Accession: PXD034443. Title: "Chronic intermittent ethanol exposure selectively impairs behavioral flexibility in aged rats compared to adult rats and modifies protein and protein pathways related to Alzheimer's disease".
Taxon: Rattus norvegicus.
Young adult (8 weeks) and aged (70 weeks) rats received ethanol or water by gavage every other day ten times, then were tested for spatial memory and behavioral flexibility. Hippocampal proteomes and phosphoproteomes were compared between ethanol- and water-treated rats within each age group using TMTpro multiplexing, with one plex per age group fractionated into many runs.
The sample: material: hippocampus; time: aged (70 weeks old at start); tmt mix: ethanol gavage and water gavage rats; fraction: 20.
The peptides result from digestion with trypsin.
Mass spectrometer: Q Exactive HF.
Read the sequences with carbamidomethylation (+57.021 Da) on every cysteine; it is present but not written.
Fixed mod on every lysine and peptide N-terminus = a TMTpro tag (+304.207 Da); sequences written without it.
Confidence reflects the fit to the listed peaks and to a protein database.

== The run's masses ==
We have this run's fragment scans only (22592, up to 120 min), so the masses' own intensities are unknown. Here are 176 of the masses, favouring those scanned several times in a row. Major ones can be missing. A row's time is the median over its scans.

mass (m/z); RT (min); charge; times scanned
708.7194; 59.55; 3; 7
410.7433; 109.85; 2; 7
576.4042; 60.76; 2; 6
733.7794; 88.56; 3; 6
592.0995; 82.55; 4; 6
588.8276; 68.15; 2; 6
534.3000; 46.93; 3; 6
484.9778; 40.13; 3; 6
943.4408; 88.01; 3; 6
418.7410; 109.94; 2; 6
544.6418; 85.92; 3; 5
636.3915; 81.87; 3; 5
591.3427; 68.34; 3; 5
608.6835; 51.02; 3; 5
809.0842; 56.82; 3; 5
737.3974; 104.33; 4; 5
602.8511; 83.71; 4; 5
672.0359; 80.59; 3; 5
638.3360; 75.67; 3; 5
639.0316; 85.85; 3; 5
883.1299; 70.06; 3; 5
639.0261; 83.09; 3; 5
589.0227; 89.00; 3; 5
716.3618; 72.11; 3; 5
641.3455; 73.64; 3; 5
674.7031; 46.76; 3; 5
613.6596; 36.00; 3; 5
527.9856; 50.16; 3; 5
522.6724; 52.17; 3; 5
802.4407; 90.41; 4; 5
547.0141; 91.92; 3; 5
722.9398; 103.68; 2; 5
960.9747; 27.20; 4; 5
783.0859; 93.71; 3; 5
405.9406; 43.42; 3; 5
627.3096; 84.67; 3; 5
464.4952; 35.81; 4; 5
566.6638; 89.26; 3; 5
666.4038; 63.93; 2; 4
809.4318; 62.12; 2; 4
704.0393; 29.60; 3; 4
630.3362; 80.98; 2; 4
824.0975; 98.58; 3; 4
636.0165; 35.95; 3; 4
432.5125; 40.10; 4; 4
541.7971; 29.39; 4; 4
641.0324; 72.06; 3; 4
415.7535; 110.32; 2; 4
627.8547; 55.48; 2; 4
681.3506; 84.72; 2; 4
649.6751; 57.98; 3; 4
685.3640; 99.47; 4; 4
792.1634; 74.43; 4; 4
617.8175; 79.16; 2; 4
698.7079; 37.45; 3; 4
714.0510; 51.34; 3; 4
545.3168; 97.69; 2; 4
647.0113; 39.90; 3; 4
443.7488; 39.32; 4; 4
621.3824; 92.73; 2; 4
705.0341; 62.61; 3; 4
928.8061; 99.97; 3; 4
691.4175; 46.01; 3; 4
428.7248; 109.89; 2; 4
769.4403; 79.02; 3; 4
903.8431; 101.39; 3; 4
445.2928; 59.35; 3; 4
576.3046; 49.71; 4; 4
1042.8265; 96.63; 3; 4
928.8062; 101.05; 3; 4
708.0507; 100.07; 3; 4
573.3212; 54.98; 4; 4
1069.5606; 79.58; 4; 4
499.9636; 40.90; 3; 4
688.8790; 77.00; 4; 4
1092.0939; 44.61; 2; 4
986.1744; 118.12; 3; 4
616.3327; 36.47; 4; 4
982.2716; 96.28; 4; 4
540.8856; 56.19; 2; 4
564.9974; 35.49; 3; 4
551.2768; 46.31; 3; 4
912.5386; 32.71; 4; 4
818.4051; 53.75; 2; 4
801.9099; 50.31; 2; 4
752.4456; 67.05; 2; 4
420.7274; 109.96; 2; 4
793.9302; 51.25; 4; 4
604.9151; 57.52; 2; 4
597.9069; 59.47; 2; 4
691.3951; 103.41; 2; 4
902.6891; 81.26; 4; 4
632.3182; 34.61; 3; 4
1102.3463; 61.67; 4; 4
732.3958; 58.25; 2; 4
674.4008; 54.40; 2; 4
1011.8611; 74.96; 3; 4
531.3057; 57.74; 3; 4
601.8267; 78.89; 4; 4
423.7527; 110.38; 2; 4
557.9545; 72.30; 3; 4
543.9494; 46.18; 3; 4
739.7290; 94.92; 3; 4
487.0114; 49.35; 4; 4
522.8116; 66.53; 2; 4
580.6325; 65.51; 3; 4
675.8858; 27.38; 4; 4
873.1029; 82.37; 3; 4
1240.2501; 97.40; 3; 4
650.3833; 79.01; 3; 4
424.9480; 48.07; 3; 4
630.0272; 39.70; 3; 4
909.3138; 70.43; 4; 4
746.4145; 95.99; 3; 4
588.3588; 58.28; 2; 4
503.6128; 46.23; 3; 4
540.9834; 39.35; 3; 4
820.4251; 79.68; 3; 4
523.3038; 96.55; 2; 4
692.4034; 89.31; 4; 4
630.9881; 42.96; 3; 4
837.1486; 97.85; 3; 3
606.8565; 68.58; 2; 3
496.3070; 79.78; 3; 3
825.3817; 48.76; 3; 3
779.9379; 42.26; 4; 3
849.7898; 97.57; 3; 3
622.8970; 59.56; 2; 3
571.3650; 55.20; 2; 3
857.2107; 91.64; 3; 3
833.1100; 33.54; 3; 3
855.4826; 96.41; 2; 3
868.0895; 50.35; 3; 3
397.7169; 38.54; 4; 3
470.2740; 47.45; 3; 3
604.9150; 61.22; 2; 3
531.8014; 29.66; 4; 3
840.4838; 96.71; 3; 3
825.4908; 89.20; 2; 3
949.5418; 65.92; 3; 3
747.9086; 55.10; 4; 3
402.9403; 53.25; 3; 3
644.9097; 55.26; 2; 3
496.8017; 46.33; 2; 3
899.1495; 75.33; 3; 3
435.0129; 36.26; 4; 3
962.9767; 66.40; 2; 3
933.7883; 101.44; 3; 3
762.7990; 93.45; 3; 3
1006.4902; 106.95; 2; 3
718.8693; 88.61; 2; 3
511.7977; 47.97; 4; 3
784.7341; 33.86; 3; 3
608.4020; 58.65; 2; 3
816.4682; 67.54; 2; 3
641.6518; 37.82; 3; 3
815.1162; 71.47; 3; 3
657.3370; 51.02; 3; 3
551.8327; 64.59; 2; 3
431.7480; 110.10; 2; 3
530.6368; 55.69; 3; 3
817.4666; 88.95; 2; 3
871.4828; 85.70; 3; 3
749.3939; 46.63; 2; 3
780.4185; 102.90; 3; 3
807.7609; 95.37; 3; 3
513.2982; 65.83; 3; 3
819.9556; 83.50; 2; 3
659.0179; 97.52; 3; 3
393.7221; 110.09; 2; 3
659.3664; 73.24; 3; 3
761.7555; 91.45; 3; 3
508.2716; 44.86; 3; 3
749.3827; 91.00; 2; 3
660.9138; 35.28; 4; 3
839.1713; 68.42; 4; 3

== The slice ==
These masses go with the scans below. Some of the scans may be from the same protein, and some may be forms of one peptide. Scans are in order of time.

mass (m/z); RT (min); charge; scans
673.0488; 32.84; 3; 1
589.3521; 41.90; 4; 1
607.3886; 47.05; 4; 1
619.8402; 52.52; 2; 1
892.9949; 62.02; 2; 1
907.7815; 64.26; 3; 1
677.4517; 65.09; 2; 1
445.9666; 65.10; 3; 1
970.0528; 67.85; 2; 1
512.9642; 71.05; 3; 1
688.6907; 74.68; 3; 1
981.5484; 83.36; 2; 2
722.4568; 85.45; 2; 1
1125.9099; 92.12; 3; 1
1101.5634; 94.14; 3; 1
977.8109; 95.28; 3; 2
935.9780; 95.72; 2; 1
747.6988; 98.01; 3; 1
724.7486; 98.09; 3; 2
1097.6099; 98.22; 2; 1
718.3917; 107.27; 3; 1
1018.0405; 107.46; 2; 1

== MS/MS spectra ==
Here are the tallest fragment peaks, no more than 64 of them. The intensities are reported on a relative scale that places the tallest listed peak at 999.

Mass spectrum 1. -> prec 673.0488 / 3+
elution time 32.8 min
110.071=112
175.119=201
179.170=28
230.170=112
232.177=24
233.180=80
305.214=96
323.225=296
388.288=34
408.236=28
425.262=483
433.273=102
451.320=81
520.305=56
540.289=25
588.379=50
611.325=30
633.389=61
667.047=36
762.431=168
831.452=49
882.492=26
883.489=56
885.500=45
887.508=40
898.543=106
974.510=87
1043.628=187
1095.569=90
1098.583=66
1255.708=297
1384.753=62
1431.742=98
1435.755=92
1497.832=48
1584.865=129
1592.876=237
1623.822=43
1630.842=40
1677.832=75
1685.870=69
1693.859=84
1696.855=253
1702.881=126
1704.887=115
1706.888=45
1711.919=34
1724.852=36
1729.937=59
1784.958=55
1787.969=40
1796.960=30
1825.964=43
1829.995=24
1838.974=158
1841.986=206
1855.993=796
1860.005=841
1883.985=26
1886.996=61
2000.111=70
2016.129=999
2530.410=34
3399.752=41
Proposed sequence: QSLEPDKADHIR - 99%
Source protein: Microtubule-associated protein 9 (Map9, D3ZAG3)
Peak identities: 110.071 = imm H; 175.119 = y1; 305.214 = tag ion; 408.236 = y3-17; 425.262 = y3; 433.273 = b1; 520.305 = b2; 540.289 = y4; 611.325 = y5; 633.389 = b3; 667.047 = parent-18^3; 762.431 = b4; 831.452 = int(PDKAD); 974.510 = b6; 1043.628 = y6; 1255.708 = y8; 1384.753 = y9; 1497.832 = y10; 1584.865 = y11; 1592.876 = b9; 1711.919 = b10-18; 1729.937 = b10

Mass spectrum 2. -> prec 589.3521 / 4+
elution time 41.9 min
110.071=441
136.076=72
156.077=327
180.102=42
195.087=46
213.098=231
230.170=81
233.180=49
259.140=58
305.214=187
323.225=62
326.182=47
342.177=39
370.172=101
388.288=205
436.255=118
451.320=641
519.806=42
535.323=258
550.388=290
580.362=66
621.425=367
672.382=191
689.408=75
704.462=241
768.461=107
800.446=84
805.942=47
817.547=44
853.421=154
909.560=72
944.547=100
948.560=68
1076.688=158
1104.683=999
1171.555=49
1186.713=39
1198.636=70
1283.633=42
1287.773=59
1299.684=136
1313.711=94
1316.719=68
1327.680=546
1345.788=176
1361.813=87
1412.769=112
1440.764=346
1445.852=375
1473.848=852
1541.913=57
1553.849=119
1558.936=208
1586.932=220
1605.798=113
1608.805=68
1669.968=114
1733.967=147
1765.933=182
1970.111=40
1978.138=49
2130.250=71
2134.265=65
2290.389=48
Proposed sequence: MVHKPSGQIM[+15.9949]AVK - 99%
Source protein: mitogen-activated protein kinase kinase (Map2k4, A0ABK0L269)
Peak identities: 110.071 = imm H; 305.214 = tag ion; 370.172 = int(PSGQ); 436.255 = b1; 451.320 = y1; 535.323 = b2; 550.388 = y2; 621.425 = y3; 672.382 = b3; 704.462 = y4-64; 768.461 = y4; 817.547 = y5-64; 1076.688 = a4; 1104.683 = b4; 1186.713 = y9-64; 1345.788 = b7; 1445.852 = a8; 1473.848 = b8; 1558.936 = a9; 1586.932 = b9; 1669.968 = b10-64; 1733.967 = b10

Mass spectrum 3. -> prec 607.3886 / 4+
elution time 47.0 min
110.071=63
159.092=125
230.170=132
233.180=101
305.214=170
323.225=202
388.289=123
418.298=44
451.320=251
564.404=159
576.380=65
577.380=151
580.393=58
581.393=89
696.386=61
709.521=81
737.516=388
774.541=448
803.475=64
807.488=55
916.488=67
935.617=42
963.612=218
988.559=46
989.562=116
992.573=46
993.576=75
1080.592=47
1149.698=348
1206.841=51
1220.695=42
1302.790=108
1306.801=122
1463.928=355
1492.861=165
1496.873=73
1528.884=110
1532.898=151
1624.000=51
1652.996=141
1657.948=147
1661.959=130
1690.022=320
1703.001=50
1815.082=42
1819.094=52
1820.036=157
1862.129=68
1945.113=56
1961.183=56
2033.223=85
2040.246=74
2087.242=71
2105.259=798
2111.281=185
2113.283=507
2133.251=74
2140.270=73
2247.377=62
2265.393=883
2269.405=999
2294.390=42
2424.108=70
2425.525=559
Proposed sequence: KPEPCKPILK - 99%
Source protein: Syntaxin-binding protein 5 (Stxbp5, Q9WU70)
Peak identities: 305.214 = tag ion; 451.320 = y1; 564.404 = y2; 709.521 = a1; 737.516 = b1; 774.541 = y4; 803.475 = int(CKPI); 916.488 = int(PEPCK); 935.617 = a3; 963.612 = b3; 1206.841 = y5; 1220.695 = b5; 1463.928 = y7; 1652.996 = b6; 1690.022 = y9

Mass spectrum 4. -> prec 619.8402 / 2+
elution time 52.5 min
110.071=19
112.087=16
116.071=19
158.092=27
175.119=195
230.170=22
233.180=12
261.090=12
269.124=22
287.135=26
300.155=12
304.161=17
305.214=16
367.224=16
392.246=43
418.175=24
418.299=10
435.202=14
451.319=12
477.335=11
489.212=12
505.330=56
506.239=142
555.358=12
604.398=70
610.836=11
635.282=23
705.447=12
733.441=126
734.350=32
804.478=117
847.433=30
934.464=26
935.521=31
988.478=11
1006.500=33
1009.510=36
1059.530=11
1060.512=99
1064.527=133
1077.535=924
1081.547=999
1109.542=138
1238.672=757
Proposed sequence: SIVEAMER - 99%
Source protein: Peptidyl-prolyl cis-trans isomerase A (Ppia, P10111)
Peak identities: 112.087 = imm R-17; 158.092 = y1-17; 175.119 = y1; 287.135 = y2-17; 300.155 = int(VEA); 304.161 = y2; 305.214 = tag ion; 392.246 = b1; 418.175 = y3-17; 435.202 = y3; 477.335 = a2; 489.212 = y4-17; 505.330 = b2; 506.239 = y4; 604.398 = b3; 610.836 = parent-18^2; 635.282 = y5; 705.447 = a4; 733.441 = b4; 734.350 = y6; 804.478 = b5; 847.433 = y7; 935.521 = b6; 1238.672 = parent

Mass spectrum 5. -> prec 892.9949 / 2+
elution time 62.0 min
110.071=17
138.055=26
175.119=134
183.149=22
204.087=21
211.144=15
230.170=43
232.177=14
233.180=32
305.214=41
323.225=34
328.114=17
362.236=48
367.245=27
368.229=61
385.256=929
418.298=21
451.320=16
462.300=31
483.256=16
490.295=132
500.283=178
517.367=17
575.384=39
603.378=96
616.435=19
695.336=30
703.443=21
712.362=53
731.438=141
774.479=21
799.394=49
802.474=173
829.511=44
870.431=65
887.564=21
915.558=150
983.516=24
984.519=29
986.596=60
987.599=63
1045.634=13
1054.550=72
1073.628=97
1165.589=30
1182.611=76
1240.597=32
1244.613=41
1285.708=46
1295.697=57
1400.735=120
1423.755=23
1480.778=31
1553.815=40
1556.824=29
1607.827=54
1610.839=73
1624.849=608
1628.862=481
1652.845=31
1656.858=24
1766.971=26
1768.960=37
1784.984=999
Proposed sequence: GQIQALASPDDPIR - 99%
Source protein: T-complex 11 like 1 (Tcp11l1, A0A8I5ZPS2)
Peak identities: 175.119 = y1; 183.149 = int(PI-28); 211.144 = int(PI); 305.214 = tag ion; 328.114 = int(PDD); 362.236 = b1; 367.245 = y3-18; 368.229 = y3-17; 385.256 = y3; 462.300 = a2; 483.256 = y4-17; 490.295 = b2; 500.283 = y4; 575.384 = a3; 603.378 = b3; 695.336 = y6-17; 703.443 = a4; 712.362 = y6; 731.438 = b4; 774.479 = a5; 799.394 = y7; 802.474 = b5; 870.431 = y8; 887.564 = a6; 915.558 = b6; 983.516 = y9; 984.519 = y9 iso1; 986.596 = b7; 987.599 = b7 iso1; 1045.634 = a8; 1054.550 = y10; 1073.628 = b8; 1165.589 = y11-17; 1182.611 = y11; 1285.708 = b10; 1295.697 = y12; 1400.735 = b11; 1423.755 = y13; 1784.984 = parent

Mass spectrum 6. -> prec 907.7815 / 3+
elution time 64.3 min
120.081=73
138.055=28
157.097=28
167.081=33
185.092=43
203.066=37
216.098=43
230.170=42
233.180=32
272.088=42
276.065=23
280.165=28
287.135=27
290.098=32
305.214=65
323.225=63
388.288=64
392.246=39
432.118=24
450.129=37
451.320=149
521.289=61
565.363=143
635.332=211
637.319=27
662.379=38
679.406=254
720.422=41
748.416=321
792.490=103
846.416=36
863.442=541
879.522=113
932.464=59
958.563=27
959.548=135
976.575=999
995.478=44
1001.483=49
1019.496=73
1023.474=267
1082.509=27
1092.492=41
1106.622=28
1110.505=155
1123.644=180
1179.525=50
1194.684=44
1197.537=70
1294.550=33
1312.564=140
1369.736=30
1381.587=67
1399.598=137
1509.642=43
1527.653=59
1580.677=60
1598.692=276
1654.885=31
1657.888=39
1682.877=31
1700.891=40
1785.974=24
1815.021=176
Proposed sequence: SENLDCSSDSQAFPSLNNK - 99%
Source protein: Uncharacterized protein RGD1307907_predicted (Tmem87b, A6HQ39)
Peak identities: 120.081 = imm F; 157.097 = int(PS-28); 167.081 = int(PS-18); 185.092 = int(PS); 203.066 = int(SD); 216.098 = int(SQ); 272.088 = int(SSD-18); 276.065 = int(DC); 287.135 = int(SQA); 290.098 = int(SSD); 305.214 = tag ion; 392.246 = b1; 450.129 = int(DCSS); 451.320 = y1; 521.289 = b2; 565.363 = y2; 635.332 = b3; 662.379 = y3-17; 679.406 = y3; 720.422 = a4; 748.416 = b4; 792.490 = y4; 846.416 = b5-17; 863.442 = b5; 879.522 = y5; 958.563 = y6-18; 959.548 = y6-17; 976.575 = y6; 995.478 = a6; 1023.474 = b6; 1082.509 = a7; 1092.492 = b7-18; 1106.622 = y7-17; 1110.505 = b7; 1123.644 = y7; 1179.525 = b8-18; 1194.684 = y8; 1197.537 = b8; 1294.550 = b9-18; 1312.564 = b9; 1381.587 = b10-18; 1399.598 = b10; 1509.642 = b11-18; 1527.653 = b11; 1580.677 = b12-18; 1598.692 = b12

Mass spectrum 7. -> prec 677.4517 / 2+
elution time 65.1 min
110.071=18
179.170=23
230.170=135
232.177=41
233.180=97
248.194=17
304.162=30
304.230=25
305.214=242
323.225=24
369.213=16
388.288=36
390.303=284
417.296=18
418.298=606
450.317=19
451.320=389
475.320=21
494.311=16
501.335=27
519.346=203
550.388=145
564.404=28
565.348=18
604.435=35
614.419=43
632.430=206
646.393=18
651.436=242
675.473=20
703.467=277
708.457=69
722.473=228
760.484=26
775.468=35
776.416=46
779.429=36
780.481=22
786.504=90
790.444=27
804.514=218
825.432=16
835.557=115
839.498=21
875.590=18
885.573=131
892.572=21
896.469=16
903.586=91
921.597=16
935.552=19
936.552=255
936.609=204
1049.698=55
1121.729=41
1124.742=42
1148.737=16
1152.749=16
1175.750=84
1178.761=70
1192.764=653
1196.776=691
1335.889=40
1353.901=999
Proposed sequence: ITLATVK - 99%
Source protein: mitogen-activated protein kinase kinase (Map2k4, A0ABK0L269)
Peak identities: 305.214 = tag ion; 390.303 = a1; 418.298 = b1; 451.320 = y1; 501.335 = b2-18; 519.346 = b2; 550.388 = y2; 604.435 = a3; 614.419 = b3-18; 632.430 = b3; 651.436 = y3; 675.473 = a4; 703.467 = b4; 722.473 = y4; 786.504 = b5-18; 804.514 = b5; 835.557 = y5; 875.590 = a6; 885.573 = b6-18; 903.586 = b6; 936.609 = y6; 1353.901 = parent
Probably mixed in: LPMGSIK (2+), giving 564.404 = y2; 646.393 = b3; 708.457 = y4; 790.444 = b5; 839.498 = y5; 936.552 = y6

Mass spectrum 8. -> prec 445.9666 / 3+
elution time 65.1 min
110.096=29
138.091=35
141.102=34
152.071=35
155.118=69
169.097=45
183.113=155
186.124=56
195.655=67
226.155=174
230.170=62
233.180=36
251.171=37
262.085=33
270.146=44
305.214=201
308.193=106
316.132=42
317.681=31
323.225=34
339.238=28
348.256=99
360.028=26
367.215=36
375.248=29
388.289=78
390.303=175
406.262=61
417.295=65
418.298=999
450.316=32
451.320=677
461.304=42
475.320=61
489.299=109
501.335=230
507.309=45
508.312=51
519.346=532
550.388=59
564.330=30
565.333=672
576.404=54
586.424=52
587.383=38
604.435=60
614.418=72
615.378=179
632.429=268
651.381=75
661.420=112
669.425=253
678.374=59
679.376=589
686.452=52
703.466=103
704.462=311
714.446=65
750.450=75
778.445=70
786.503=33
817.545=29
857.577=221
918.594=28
Compared with scan 7, the neutral mass is about 18.01 Da lighter. The peaks in common include that scan's b1, b2, b3, b4, y1 and y2. Moved by the same mass: that scan's b5 to 786.503, y4 to 704.462, y5 to 817.545, y6 to 918.594.
Proposed sequence: ITLAT[-18.0106]VK - 90%
Source protein: mitogen-activated protein kinase kinase (Map2k4, A0ABK0L269)
Peak identities: 155.118 = int(T[-18.0106]V-28); 183.113 = int(T[-18.0106]V); 305.214 = tag ion; 390.303 = a1; 418.298 = b1; 451.320 = y1; 501.335 = b2-18; 519.346 = b2; 550.388 = y2; 604.435 = a3; 614.418 = b3-18; 632.429 = b3; 686.452 = y4-18; 703.466 = b4; 704.462 = y4; 786.503 = b5; 817.545 = y5; 918.594 = y6

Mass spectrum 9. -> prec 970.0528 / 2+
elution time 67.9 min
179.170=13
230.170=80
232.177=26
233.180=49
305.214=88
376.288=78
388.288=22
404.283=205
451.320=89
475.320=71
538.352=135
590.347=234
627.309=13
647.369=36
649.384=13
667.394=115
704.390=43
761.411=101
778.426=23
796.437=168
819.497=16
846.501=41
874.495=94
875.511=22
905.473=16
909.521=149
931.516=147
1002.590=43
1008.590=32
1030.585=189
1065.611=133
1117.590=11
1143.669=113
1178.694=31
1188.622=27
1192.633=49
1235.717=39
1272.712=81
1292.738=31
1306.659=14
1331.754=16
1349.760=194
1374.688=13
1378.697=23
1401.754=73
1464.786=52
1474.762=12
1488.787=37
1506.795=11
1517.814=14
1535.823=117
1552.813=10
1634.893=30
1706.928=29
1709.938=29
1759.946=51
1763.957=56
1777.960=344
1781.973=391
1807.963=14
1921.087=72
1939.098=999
Proposed sequence: VADGGGLGVIEESK - 99%
Source protein: Prostaglandin reductase 2 (Ptgr2, Q5BK81)
Peak identities: 305.214 = tag ion; 376.288 = a1; 404.283 = b1; 451.320 = y1; 475.320 = b2; 538.352 = y2; 590.347 = b3; 647.369 = b4; 649.384 = y3-18; 667.394 = y3; 704.390 = b5; 761.411 = b6; 778.426 = y4-18; 796.437 = y4; 846.501 = a7; 874.495 = b7; 909.521 = y5; 931.516 = b8; 1002.590 = a9; 1008.590 = y6; 1030.585 = b9; 1065.611 = y7; 1143.669 = b10; 1178.694 = y8; 1235.717 = y9; 1272.712 = b11; 1292.738 = y10; 1331.754 = y11-18; 1349.760 = y11; 1401.754 = b12; 1464.786 = y12; 1488.787 = b13; 1517.814 = y13-18; 1535.823 = y13; 1939.098 = parent

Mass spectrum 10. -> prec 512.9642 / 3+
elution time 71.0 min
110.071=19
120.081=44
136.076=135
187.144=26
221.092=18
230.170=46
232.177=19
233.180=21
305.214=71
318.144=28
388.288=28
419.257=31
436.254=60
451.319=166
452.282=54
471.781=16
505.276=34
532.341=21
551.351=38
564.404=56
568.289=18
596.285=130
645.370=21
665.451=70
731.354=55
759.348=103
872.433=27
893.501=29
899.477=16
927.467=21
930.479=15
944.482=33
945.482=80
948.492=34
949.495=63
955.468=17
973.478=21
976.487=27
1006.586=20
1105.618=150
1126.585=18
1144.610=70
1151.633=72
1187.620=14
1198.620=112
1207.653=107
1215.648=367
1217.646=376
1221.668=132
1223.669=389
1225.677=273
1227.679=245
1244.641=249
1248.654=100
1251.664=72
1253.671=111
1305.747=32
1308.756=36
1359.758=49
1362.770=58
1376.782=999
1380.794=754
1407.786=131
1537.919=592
Proposed sequence: MCYLTIK - 90%
Source protein: Coatomer subunit gamma-1 (Copg1, Q4AEF8) (or a close relative)
Peak identities: 136.076 = imm Y; 305.214 = tag ion; 436.254 = b1; 451.319 = y1; 564.404 = y2; 568.289 = a2; 596.285 = b2; 665.451 = y3; 731.354 = a3; 759.348 = b3; 872.433 = b4; 945.482 = a5; 955.468 = b5-18; 973.478 = b5

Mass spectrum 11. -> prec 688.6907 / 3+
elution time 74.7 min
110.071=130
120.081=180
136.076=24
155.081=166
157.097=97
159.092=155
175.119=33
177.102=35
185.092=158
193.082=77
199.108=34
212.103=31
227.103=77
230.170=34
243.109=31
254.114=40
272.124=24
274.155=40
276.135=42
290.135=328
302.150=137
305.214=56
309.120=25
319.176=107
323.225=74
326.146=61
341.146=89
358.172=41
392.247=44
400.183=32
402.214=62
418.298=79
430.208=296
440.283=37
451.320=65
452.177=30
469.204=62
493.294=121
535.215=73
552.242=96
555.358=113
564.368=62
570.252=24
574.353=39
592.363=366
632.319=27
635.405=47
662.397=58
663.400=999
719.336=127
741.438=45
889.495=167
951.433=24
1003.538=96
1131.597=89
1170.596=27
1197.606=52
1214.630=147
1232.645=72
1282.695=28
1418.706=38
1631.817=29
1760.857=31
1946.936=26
Proposed sequence: STVAPENQTIPGFQPSS - 99%
Source protein: Steroid receptor RNA activator 1 (Sra1, Q6QGW5)
Peak identities: 120.081 = imm F; 155.081 = int(PG); 157.097 = int(PS-28); 185.092 = int(PS); 193.082 = y2; 199.108 = int(PE-28); 227.103 = int(PE); 243.109 = int(NQ); 272.124 = y3-18; 276.135 = int(FQ); 290.135 = y3; 302.150 = int(PGF); 305.214 = tag ion; 341.146 = int(PEN); 392.247 = b1; 400.183 = y4-18; 430.208 = int(PGFQ); 469.204 = int(PENQ); 493.294 = b2; 564.368 = a3; 570.252 = int(PENQT); 574.353 = b3-18; 592.363 = b3; 635.405 = a4; 663.400 = b4; 719.336 = y7; 889.495 = b6; 1003.538 = b7; 1131.597 = b8; 1214.630 = b9-18; 1232.645 = b9

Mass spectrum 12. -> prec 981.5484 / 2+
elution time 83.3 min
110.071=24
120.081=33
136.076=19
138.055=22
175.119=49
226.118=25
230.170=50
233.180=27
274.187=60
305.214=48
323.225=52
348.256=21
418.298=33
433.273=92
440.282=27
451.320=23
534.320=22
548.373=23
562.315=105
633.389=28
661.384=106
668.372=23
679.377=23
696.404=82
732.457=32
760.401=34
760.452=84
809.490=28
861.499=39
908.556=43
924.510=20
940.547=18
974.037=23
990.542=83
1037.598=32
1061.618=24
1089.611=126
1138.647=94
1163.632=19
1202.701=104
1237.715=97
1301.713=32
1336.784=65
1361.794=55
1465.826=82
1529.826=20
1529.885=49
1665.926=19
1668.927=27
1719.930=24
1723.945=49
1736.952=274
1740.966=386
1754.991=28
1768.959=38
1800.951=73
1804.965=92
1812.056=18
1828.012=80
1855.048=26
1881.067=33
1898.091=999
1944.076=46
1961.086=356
Proposed sequence: QEVVTEVIPM[+15.9949]LEVR - 99%
Source protein: Syntaxin-binding protein 5 (Stxbp5, Q9WU70)
Peak identities: 175.119 = y1; 274.187 = y2; 305.214 = tag ion; 433.273 = b1; 534.320 = a2; 562.315 = b2; 633.389 = a3; 661.384 = b3; 696.404 = y6-64; 732.457 = a4; 760.401 = y6; 760.452 = b4; 809.490 = y7-64; 861.499 = b5; 908.556 = y8-64; 990.542 = b6; 1037.598 = y9-64; 1061.618 = a7; 1089.611 = b7; 1138.647 = y10-64; 1202.701 = b8; 1237.715 = y11-64; 1301.713 = y11; 1336.784 = y12-64; 1465.826 = y13-64; 1529.826 = y13

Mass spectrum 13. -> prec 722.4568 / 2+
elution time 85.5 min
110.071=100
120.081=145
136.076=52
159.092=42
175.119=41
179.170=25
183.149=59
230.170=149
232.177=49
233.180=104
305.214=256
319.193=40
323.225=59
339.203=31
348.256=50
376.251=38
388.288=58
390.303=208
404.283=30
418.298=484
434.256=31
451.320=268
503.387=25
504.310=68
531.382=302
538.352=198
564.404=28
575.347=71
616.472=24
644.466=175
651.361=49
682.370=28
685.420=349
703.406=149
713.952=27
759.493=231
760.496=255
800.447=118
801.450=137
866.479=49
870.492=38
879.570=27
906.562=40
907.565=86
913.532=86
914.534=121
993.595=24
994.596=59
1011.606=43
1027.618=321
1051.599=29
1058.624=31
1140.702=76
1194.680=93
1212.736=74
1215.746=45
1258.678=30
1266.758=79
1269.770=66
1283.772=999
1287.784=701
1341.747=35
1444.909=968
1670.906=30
Proposed sequence: ILLDFSK - 99%
Source protein: Glucocorticoid receptor (Nr3c1, P06536)
Peak identities: 120.081 = imm F; 305.214 = tag ion; 390.303 = a1; 418.298 = b1; 451.320 = y1; 503.387 = a2; 531.382 = b2; 538.352 = y2; 616.472 = a3; 644.466 = b3; 685.420 = y3; 759.493 = b4; 800.447 = y4; 906.562 = b5; 913.532 = y5; 993.595 = b6

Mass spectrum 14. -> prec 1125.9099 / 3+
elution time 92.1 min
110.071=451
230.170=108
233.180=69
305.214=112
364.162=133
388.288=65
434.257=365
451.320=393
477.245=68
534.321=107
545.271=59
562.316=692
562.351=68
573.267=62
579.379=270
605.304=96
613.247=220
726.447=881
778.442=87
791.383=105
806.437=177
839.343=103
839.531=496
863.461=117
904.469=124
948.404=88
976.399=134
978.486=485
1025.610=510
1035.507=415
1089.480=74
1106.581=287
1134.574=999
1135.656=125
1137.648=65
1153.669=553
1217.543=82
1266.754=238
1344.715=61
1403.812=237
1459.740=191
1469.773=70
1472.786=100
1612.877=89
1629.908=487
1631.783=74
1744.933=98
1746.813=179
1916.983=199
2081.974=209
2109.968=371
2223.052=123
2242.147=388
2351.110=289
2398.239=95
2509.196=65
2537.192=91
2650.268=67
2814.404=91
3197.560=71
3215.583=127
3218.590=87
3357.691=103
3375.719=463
Proposed sequence: EQPFGDGVPLDGDDPEHIQWIFQK - 99%
Source protein: NEDD8-activating enzyme E1 catalytic subunit (Uba3, Q99MI7)
Peak identities: 110.071 = imm H; 305.214 = tag ion; 364.162 = int(PEH); 434.257 = b1; 451.320 = y1; 477.245 = int(PEHI); 534.321 = a2; 562.316 = b2; 562.351 = y2-17; 573.267 = int(PFGDGV); 579.379 = y2; 605.304 = int(PEHIQ); 613.247 = int(PLDGDD); 726.447 = y3; 778.442 = a4; 791.383 = int(PEHIQW); 806.437 = b4; 839.531 = y4; 863.461 = b5; 978.486 = b6; 1025.610 = y5; 1035.507 = b7; 1106.581 = a8; 1134.574 = b8; 1153.669 = y6; 1266.754 = y7; 1344.715 = b10; 1403.812 = y8; 1459.740 = b11; 1612.877 = y10-17; 1629.908 = y10; 1631.783 = b13; 1744.933 = y11; 1746.813 = b14; 1916.983 = y13; 2081.974 = a17; 2109.968 = b17; 2223.052 = b18; 2242.147 = y16; 2351.110 = b19; 2398.239 = y18; 2509.196 = a20; 2537.192 = b20; 2650.268 = b21; 2814.404 = y22; 3375.719 = parent

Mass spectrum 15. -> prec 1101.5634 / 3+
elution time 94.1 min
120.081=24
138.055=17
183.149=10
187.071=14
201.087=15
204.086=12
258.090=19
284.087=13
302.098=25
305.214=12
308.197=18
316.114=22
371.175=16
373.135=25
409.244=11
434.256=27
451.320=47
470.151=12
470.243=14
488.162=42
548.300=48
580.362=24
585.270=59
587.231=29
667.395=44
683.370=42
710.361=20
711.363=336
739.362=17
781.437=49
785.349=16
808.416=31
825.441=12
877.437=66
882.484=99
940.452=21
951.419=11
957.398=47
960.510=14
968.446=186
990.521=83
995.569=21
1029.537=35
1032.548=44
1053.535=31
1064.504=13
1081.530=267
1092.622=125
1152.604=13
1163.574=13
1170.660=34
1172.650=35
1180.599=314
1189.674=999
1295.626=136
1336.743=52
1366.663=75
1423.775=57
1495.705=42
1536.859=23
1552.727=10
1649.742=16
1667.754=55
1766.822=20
Proposed sequence: ENYPCLVDAEGDVISFPPITNSEK - 99%
Source protein: Leucine rich repeat containing 47 (Lrrc47, F1LT49)
Peak identities: 120.081 = imm F; 187.071 = int(DA); 201.087 = int(AE); 258.090 = int(PC); 284.087 = int(EGD-18); 302.098 = int(EGD); 305.214 = tag ion; 308.197 = int(PPI); 316.114 = int(DAE); 371.175 = int(PCL); 373.135 = int(DAEG); 409.244 = int(PPIT); 434.256 = b1; 451.320 = y1; 470.243 = int(PCLV); 548.300 = b2; 580.362 = y2; 585.270 = int(PCLVD); 667.395 = y3; 683.370 = a3; 711.363 = b3; 781.437 = y4; 808.416 = b4; 882.484 = y5; 940.452 = a5; 951.419 = b5-17; 968.446 = b5; 995.569 = y6; 1053.535 = y17-17^2; 1064.504 = b6-17; 1081.530 = b6; 1092.622 = y7; 1152.604 = a7; 1163.574 = b7-17; 1172.650 = y8-17; 1180.599 = b7; 1189.674 = y8; 1295.626 = b8; 1336.743 = y9; 1366.663 = b9; 1423.775 = y10; 1495.705 = b10; 1536.859 = y11; 1552.727 = b11; 1649.742 = b12-18; 1667.754 = b12; 1766.822 = b13

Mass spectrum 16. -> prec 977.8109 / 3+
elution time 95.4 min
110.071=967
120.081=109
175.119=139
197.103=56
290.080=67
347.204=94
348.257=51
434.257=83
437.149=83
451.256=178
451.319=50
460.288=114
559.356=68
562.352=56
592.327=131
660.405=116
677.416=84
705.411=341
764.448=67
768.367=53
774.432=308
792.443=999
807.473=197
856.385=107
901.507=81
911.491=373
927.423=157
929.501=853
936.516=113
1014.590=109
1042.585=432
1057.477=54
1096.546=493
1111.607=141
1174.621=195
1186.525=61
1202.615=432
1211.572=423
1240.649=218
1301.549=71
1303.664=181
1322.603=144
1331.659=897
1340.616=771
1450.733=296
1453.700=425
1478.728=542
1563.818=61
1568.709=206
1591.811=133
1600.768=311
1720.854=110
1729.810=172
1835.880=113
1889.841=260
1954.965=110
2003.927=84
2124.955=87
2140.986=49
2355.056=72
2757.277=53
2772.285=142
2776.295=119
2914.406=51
Proposed sequence: ETGLSHLCEFIEDCEFTVLATR - 99%
Source protein: Coatomer subunit gamma-1 (Copg1, Q4AEF8)
Peak identities: 110.071 = imm H; 120.081 = imm F; 175.119 = y1; 290.080 = int(CE); 347.204 = y3; 434.257 = b1; 437.149 = int(CEF); 460.288 = y4; 559.356 = y5; 592.327 = b3; 660.405 = y6; 677.416 = a4; 705.411 = b4; 764.448 = a5; 774.432 = b5-18; 792.443 = b5; 807.473 = y7; 901.507 = a6; 911.491 = b6-18; 929.501 = b6; 936.516 = y8; 1014.590 = a7; 1042.585 = b7; 1096.546 = y9; 1174.621 = a8; 1202.615 = b8; 1211.572 = y10; 1303.664 = a9; 1322.603 = y11-18; 1331.659 = b9; 1340.616 = y11; 1450.733 = a10; 1453.700 = y12; 1478.728 = b10; 1563.818 = a11; 1591.811 = b11; 1600.768 = y13; 1720.854 = b12; 1729.810 = y14; 1835.880 = b13; 1889.841 = y15; 2124.955 = b15; 2355.056 = b17-18

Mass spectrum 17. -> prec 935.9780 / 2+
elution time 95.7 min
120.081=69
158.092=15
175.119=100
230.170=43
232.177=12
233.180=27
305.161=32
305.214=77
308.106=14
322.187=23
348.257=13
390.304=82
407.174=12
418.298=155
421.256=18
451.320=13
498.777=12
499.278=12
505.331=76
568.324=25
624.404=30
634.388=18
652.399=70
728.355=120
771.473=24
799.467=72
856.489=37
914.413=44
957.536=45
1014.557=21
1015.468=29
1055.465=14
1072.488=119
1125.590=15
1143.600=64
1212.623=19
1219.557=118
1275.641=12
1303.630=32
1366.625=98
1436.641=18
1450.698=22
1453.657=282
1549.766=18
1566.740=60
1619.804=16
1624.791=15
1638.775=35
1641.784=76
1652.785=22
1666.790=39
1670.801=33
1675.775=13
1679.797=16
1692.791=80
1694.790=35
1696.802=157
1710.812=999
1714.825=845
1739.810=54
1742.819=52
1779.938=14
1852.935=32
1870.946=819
Proposed sequence: LSFFGTGECFVFR - 99%
Source protein: TBC1 domain family member 24 (Tbc1d24, A0A0G2K5B0)
Peak identities: 120.081 = imm F; 158.092 = y1-17; 175.119 = y1; 305.161 = y2-17; 305.214 = tag ion; 322.187 = y2; 390.304 = a1; 407.174 = int(CFV); 418.298 = b1; 421.256 = y3; 505.331 = b2; 568.324 = y4; 624.404 = a3; 634.388 = b3-18; 652.399 = b3; 728.355 = y5; 771.473 = a4; 799.467 = b4; 856.489 = b5; 914.413 = y7; 957.536 = b6; 1014.557 = b7; 1015.468 = y8; 1055.465 = y9-17; 1072.488 = y9; 1125.590 = b8-18; 1143.600 = b8; 1219.557 = y10; 1275.641 = a9; 1303.630 = b9; 1366.625 = y11; 1436.641 = y12-17; 1450.698 = b10; 1453.657 = y12; 1549.766 = b11; 1870.946 = parent

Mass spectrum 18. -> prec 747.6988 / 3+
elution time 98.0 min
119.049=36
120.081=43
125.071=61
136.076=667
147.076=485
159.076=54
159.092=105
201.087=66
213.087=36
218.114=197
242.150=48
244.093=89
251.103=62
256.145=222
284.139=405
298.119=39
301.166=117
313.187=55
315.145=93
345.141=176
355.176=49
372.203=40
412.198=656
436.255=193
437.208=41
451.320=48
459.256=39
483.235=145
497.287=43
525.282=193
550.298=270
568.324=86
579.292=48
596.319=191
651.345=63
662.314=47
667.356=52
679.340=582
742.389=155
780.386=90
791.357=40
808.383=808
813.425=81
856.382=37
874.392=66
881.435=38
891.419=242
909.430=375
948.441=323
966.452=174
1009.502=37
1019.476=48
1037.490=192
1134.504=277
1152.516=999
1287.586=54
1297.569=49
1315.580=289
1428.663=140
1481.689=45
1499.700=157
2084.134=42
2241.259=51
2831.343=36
Proposed sequence: MNEETGADYLAPWQLAQ - 99%
Source protein: Prostaglandin reductase 2 (Ptgr2, Q5BK81)
Peak identities: 136.076 = imm Y; 147.076 = y1; 159.076 = int(TG); 159.092 = imm W; 201.087 = y2-17; 218.114 = y2; 242.150 = int(QL); 244.093 = int(NE); 256.145 = int(PW-28); 284.139 = int(PW); 313.187 = y3-18; 315.145 = int(WQ); 345.141 = int(TGAD); 355.176 = int(APW); 412.198 = int(PWQ); 436.255 = b1; 459.256 = y4; 483.235 = int(APWQ); 525.282 = int(PWQL); 550.298 = b2; 596.319 = int(PWQLA); 651.345 = a3; 662.314 = b3-17; 679.340 = b3; 742.389 = y6; 780.386 = a4; 791.357 = b4-17; 808.383 = b4; 813.425 = y7; 881.435 = a5; 891.419 = b5-18; 909.430 = b5; 948.441 = b6-18; 966.452 = b6; 1019.476 = b7-18; 1037.490 = b7; 1134.504 = b8-18; 1152.516 = b8; 1287.586 = a9; 1297.569 = b9-18; 1315.580 = b9; 1428.663 = b10; 1481.689 = b11-18; 1499.700 = b11

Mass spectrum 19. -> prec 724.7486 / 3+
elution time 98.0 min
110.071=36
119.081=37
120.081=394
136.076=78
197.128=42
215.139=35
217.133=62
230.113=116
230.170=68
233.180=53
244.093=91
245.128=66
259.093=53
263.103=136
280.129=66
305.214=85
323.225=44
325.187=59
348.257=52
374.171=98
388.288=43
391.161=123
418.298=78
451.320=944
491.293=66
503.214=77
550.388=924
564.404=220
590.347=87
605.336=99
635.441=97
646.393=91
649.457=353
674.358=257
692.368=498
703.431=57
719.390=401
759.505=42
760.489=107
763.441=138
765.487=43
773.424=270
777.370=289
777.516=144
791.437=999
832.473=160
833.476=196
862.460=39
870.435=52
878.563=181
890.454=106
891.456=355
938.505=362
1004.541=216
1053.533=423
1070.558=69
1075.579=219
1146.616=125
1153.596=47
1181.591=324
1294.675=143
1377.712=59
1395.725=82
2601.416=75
Proposed sequence: WNSVFDQLTQVVK - 99%
Source protein: mitogen-activated protein kinase kinase (Map2k4, A0ABK0L269)
Peak identities: 120.081 = imm F; 197.128 = int(LT-18); 215.139 = int(LT); 230.113 = int(TQ); 244.093 = int(DQ); 263.103 = int(FD); 305.214 = tag ion; 391.161 = int(FDQ); 451.320 = y1; 491.293 = b1; 550.388 = y2; 605.336 = b2; 649.457 = y3; 674.358 = b3-18; 692.368 = b3; 759.505 = y4-18; 760.489 = y4-17; 763.441 = a4; 773.424 = b4-18; 777.516 = y4; 791.437 = b4; 832.473 = y12-18^2; 878.563 = y5; 938.505 = b5; 1053.533 = b6; 1153.596 = a7; 1181.591 = b7; 1294.675 = b8; 1377.712 = b9-18; 1395.725 = b9

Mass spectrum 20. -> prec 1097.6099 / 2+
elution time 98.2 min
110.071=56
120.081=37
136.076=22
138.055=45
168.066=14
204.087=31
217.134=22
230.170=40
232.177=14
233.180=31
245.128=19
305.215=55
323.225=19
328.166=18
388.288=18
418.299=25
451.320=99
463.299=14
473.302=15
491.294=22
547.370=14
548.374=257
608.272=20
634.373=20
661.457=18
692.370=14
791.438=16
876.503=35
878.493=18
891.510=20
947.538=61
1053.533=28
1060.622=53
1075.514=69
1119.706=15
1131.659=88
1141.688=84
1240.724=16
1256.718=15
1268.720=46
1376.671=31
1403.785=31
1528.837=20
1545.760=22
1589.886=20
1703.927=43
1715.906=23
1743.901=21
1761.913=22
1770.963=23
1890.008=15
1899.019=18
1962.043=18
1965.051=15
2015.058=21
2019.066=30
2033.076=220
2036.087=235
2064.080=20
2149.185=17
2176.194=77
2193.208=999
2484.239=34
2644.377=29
Proposed sequence: WNSVFDQLTQVVK with a sodium ion in place of a proton (+21.982 Da); the site is not settled - 40%
Source protein: mitogen-activated protein kinase kinase (Map2k4, A0ABK0L269), if the peptide is right
Peak identities: 120.081 = imm F; 305.215 = tag ion; 451.320 = y1; 463.299 = a1; 491.294 = b1; 692.370 = b3; 791.438 = b4; 1075.514 = b6; 1119.706 = y7; 1256.718 = y8; 1403.785 = y9; 1545.760 = b10; 1589.886 = y11; 1703.927 = y12; 1715.906 = a12; 1743.901 = b12

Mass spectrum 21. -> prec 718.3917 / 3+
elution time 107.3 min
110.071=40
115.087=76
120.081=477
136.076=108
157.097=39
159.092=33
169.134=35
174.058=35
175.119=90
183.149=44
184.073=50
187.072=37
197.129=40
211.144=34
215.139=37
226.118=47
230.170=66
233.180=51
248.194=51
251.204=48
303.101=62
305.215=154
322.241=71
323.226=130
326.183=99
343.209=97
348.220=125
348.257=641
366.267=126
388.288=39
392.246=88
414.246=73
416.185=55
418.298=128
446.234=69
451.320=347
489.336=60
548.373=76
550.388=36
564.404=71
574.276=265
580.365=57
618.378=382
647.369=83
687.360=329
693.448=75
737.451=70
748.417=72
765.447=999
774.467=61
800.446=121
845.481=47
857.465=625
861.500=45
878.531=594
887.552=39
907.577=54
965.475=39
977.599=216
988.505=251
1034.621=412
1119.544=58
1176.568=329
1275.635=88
Proposed sequence: LAEFIVGMMGILCAPAR - 99%
Source protein: T-complex 11 like 1 (Tcp11l1, A0A8I5ZPS2)
Peak identities: 120.081 = imm F; 157.097 = int(VG); 175.119 = y1; 305.215 = tag ion; 326.183 = y3-17; 343.209 = y3; 414.246 = y4; 418.298 = b1; 489.336 = b2; 574.276 = y5; 618.378 = b3; 687.360 = y6; 737.451 = a4; 765.447 = b4; 800.446 = y7; 857.465 = y8; 878.531 = b5; 977.599 = b6; 988.505 = y9; 1034.621 = b7; 1119.544 = y10; 1176.568 = y11; 1275.635 = y12

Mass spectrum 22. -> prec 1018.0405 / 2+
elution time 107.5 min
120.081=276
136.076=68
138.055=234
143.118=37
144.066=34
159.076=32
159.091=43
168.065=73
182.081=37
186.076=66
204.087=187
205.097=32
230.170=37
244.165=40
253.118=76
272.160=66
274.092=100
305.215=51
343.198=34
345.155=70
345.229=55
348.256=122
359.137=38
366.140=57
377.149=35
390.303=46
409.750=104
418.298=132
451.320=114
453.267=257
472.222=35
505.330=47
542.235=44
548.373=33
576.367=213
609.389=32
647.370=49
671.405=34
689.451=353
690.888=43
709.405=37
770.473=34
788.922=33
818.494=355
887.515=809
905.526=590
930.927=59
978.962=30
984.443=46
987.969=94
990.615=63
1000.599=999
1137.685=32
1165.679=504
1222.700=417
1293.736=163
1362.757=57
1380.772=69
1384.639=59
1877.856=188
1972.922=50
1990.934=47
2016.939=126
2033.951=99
Proposed sequence: ISAIESLFGASMTGIAY - 99%
Source protein: Sodium-driven chloride bicarbonate exchanger (Slc4a10, Q80ZA5) (or a close relative)
Peak identities: 120.081 = imm F; 136.076 = imm Y; 159.076 = int(SA); 182.081 = y1; 205.097 = int(FG); 253.118 = y2; 272.160 = int(SAI); 305.215 = tag ion; 343.198 = int(TGIA); 377.149 = int(SMTG); 390.303 = a1; 418.298 = b1; 505.330 = b2; 548.373 = a3; 576.367 = b3; 689.451 = b4; 818.494 = b5; 887.515 = b6-18; 905.526 = b6; 1000.599 = b7-18; 1137.685 = a8; 1165.679 = b8; 1222.700 = b9; 1293.736 = b10; 1362.757 = b11-18; 1380.772 = b11

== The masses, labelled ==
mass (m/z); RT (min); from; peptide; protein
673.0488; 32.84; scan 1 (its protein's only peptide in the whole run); QSLEPDKADHIR; Map9 (rests on one peptide)
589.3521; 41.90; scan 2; MVHKPSGQIM[+15.9949]AVK; Map2k4
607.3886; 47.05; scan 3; KPEPCKPILK; Stxbp5
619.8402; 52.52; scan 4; SIVEAMER; Ppia
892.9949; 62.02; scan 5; GQIQALASPDDPIR; Tcp11l1
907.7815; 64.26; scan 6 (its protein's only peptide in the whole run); SENLDCSSDSQAFPSLNNK; Tmem87b (rests on one peptide)
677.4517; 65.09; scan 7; ITLATVK; Map2k4
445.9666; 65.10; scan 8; ITLAT[-18.0106]VK; Map2k4
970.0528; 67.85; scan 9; VADGGGLGVIEESK; Ptgr2
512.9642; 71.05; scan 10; MCYLTIK; Copg1 (or a close relative)
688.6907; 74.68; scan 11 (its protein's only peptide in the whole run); STVAPENQTIPGFQPSS; Sra1 (rests on one peptide)
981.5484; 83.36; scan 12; QEVVTEVIPM[+15.9949]LEVR; Stxbp5
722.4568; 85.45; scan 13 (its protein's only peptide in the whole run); ILLDFSK; Nr3c1 (rests on one peptide)
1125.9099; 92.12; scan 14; EQPFGDGVPLDGDDPEHIQWIFQK; Uba3
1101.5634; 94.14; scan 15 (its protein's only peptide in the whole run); ENYPCLVDAEGDVISFPPITNSEK; Lrrc47 (rests on one peptide)
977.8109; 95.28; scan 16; ETGLSHLCEFIEDCEFTVLATR; Copg1
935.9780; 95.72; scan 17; LSFFGTGECFVFR; Tbc1d24
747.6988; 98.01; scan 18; MNEETGADYLAPWQLAQ; Ptgr2
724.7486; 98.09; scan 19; WNSVFDQLTQVVK; Map2k4
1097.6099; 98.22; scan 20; WNSVFDQLTQVVK with a sodium ion in place of a proton (+21.982 Da) (unlocalised) (only a guess); Map2k4, if the peptide is right
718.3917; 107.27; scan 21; LAEFIVGMMGILCAPAR; Tcp11l1
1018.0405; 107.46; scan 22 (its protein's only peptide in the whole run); ISAIESLFGASMTGIAY; Slc4a10 (or a close relative) (rests on one peptide)

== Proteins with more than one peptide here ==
- Scans 2, 7, 8 and 19: 3 peptides of mitogen-activated protein kinase kinase (Map2k4, A0ABK0L269). These scans cover residues 155-167, 244-250 and 346-358 of its 435 residues. Scan 20 may belong here too.
- Scans 3 and 12: 2 peptides of Syntaxin-binding protein 5 (Stxbp5, Q9WU70). These scans cover residues 289-298 and 534-547 of its 1152 residues.
- Scans 5 and 21: 2 peptides of T-complex 11 like 1 (Tcp11l1, A0A8I5ZPS2). These scans cover residues 179-195 and 426-439 of its 548 residues.
- Scans 9 and 18: 2 peptides of Prostaglandin reductase 2 (Ptgr2, Q5BK81). These scans cover residues 56-86 of its 351 residues.
- Scans 10 and 16: 2 peptides of Coatomer subunit gamma-1 (Copg1, Q4AEF8). These scans cover residues 87-93 and 433-454 of its 874 residues. 1 of the peptides could also come from a close relative.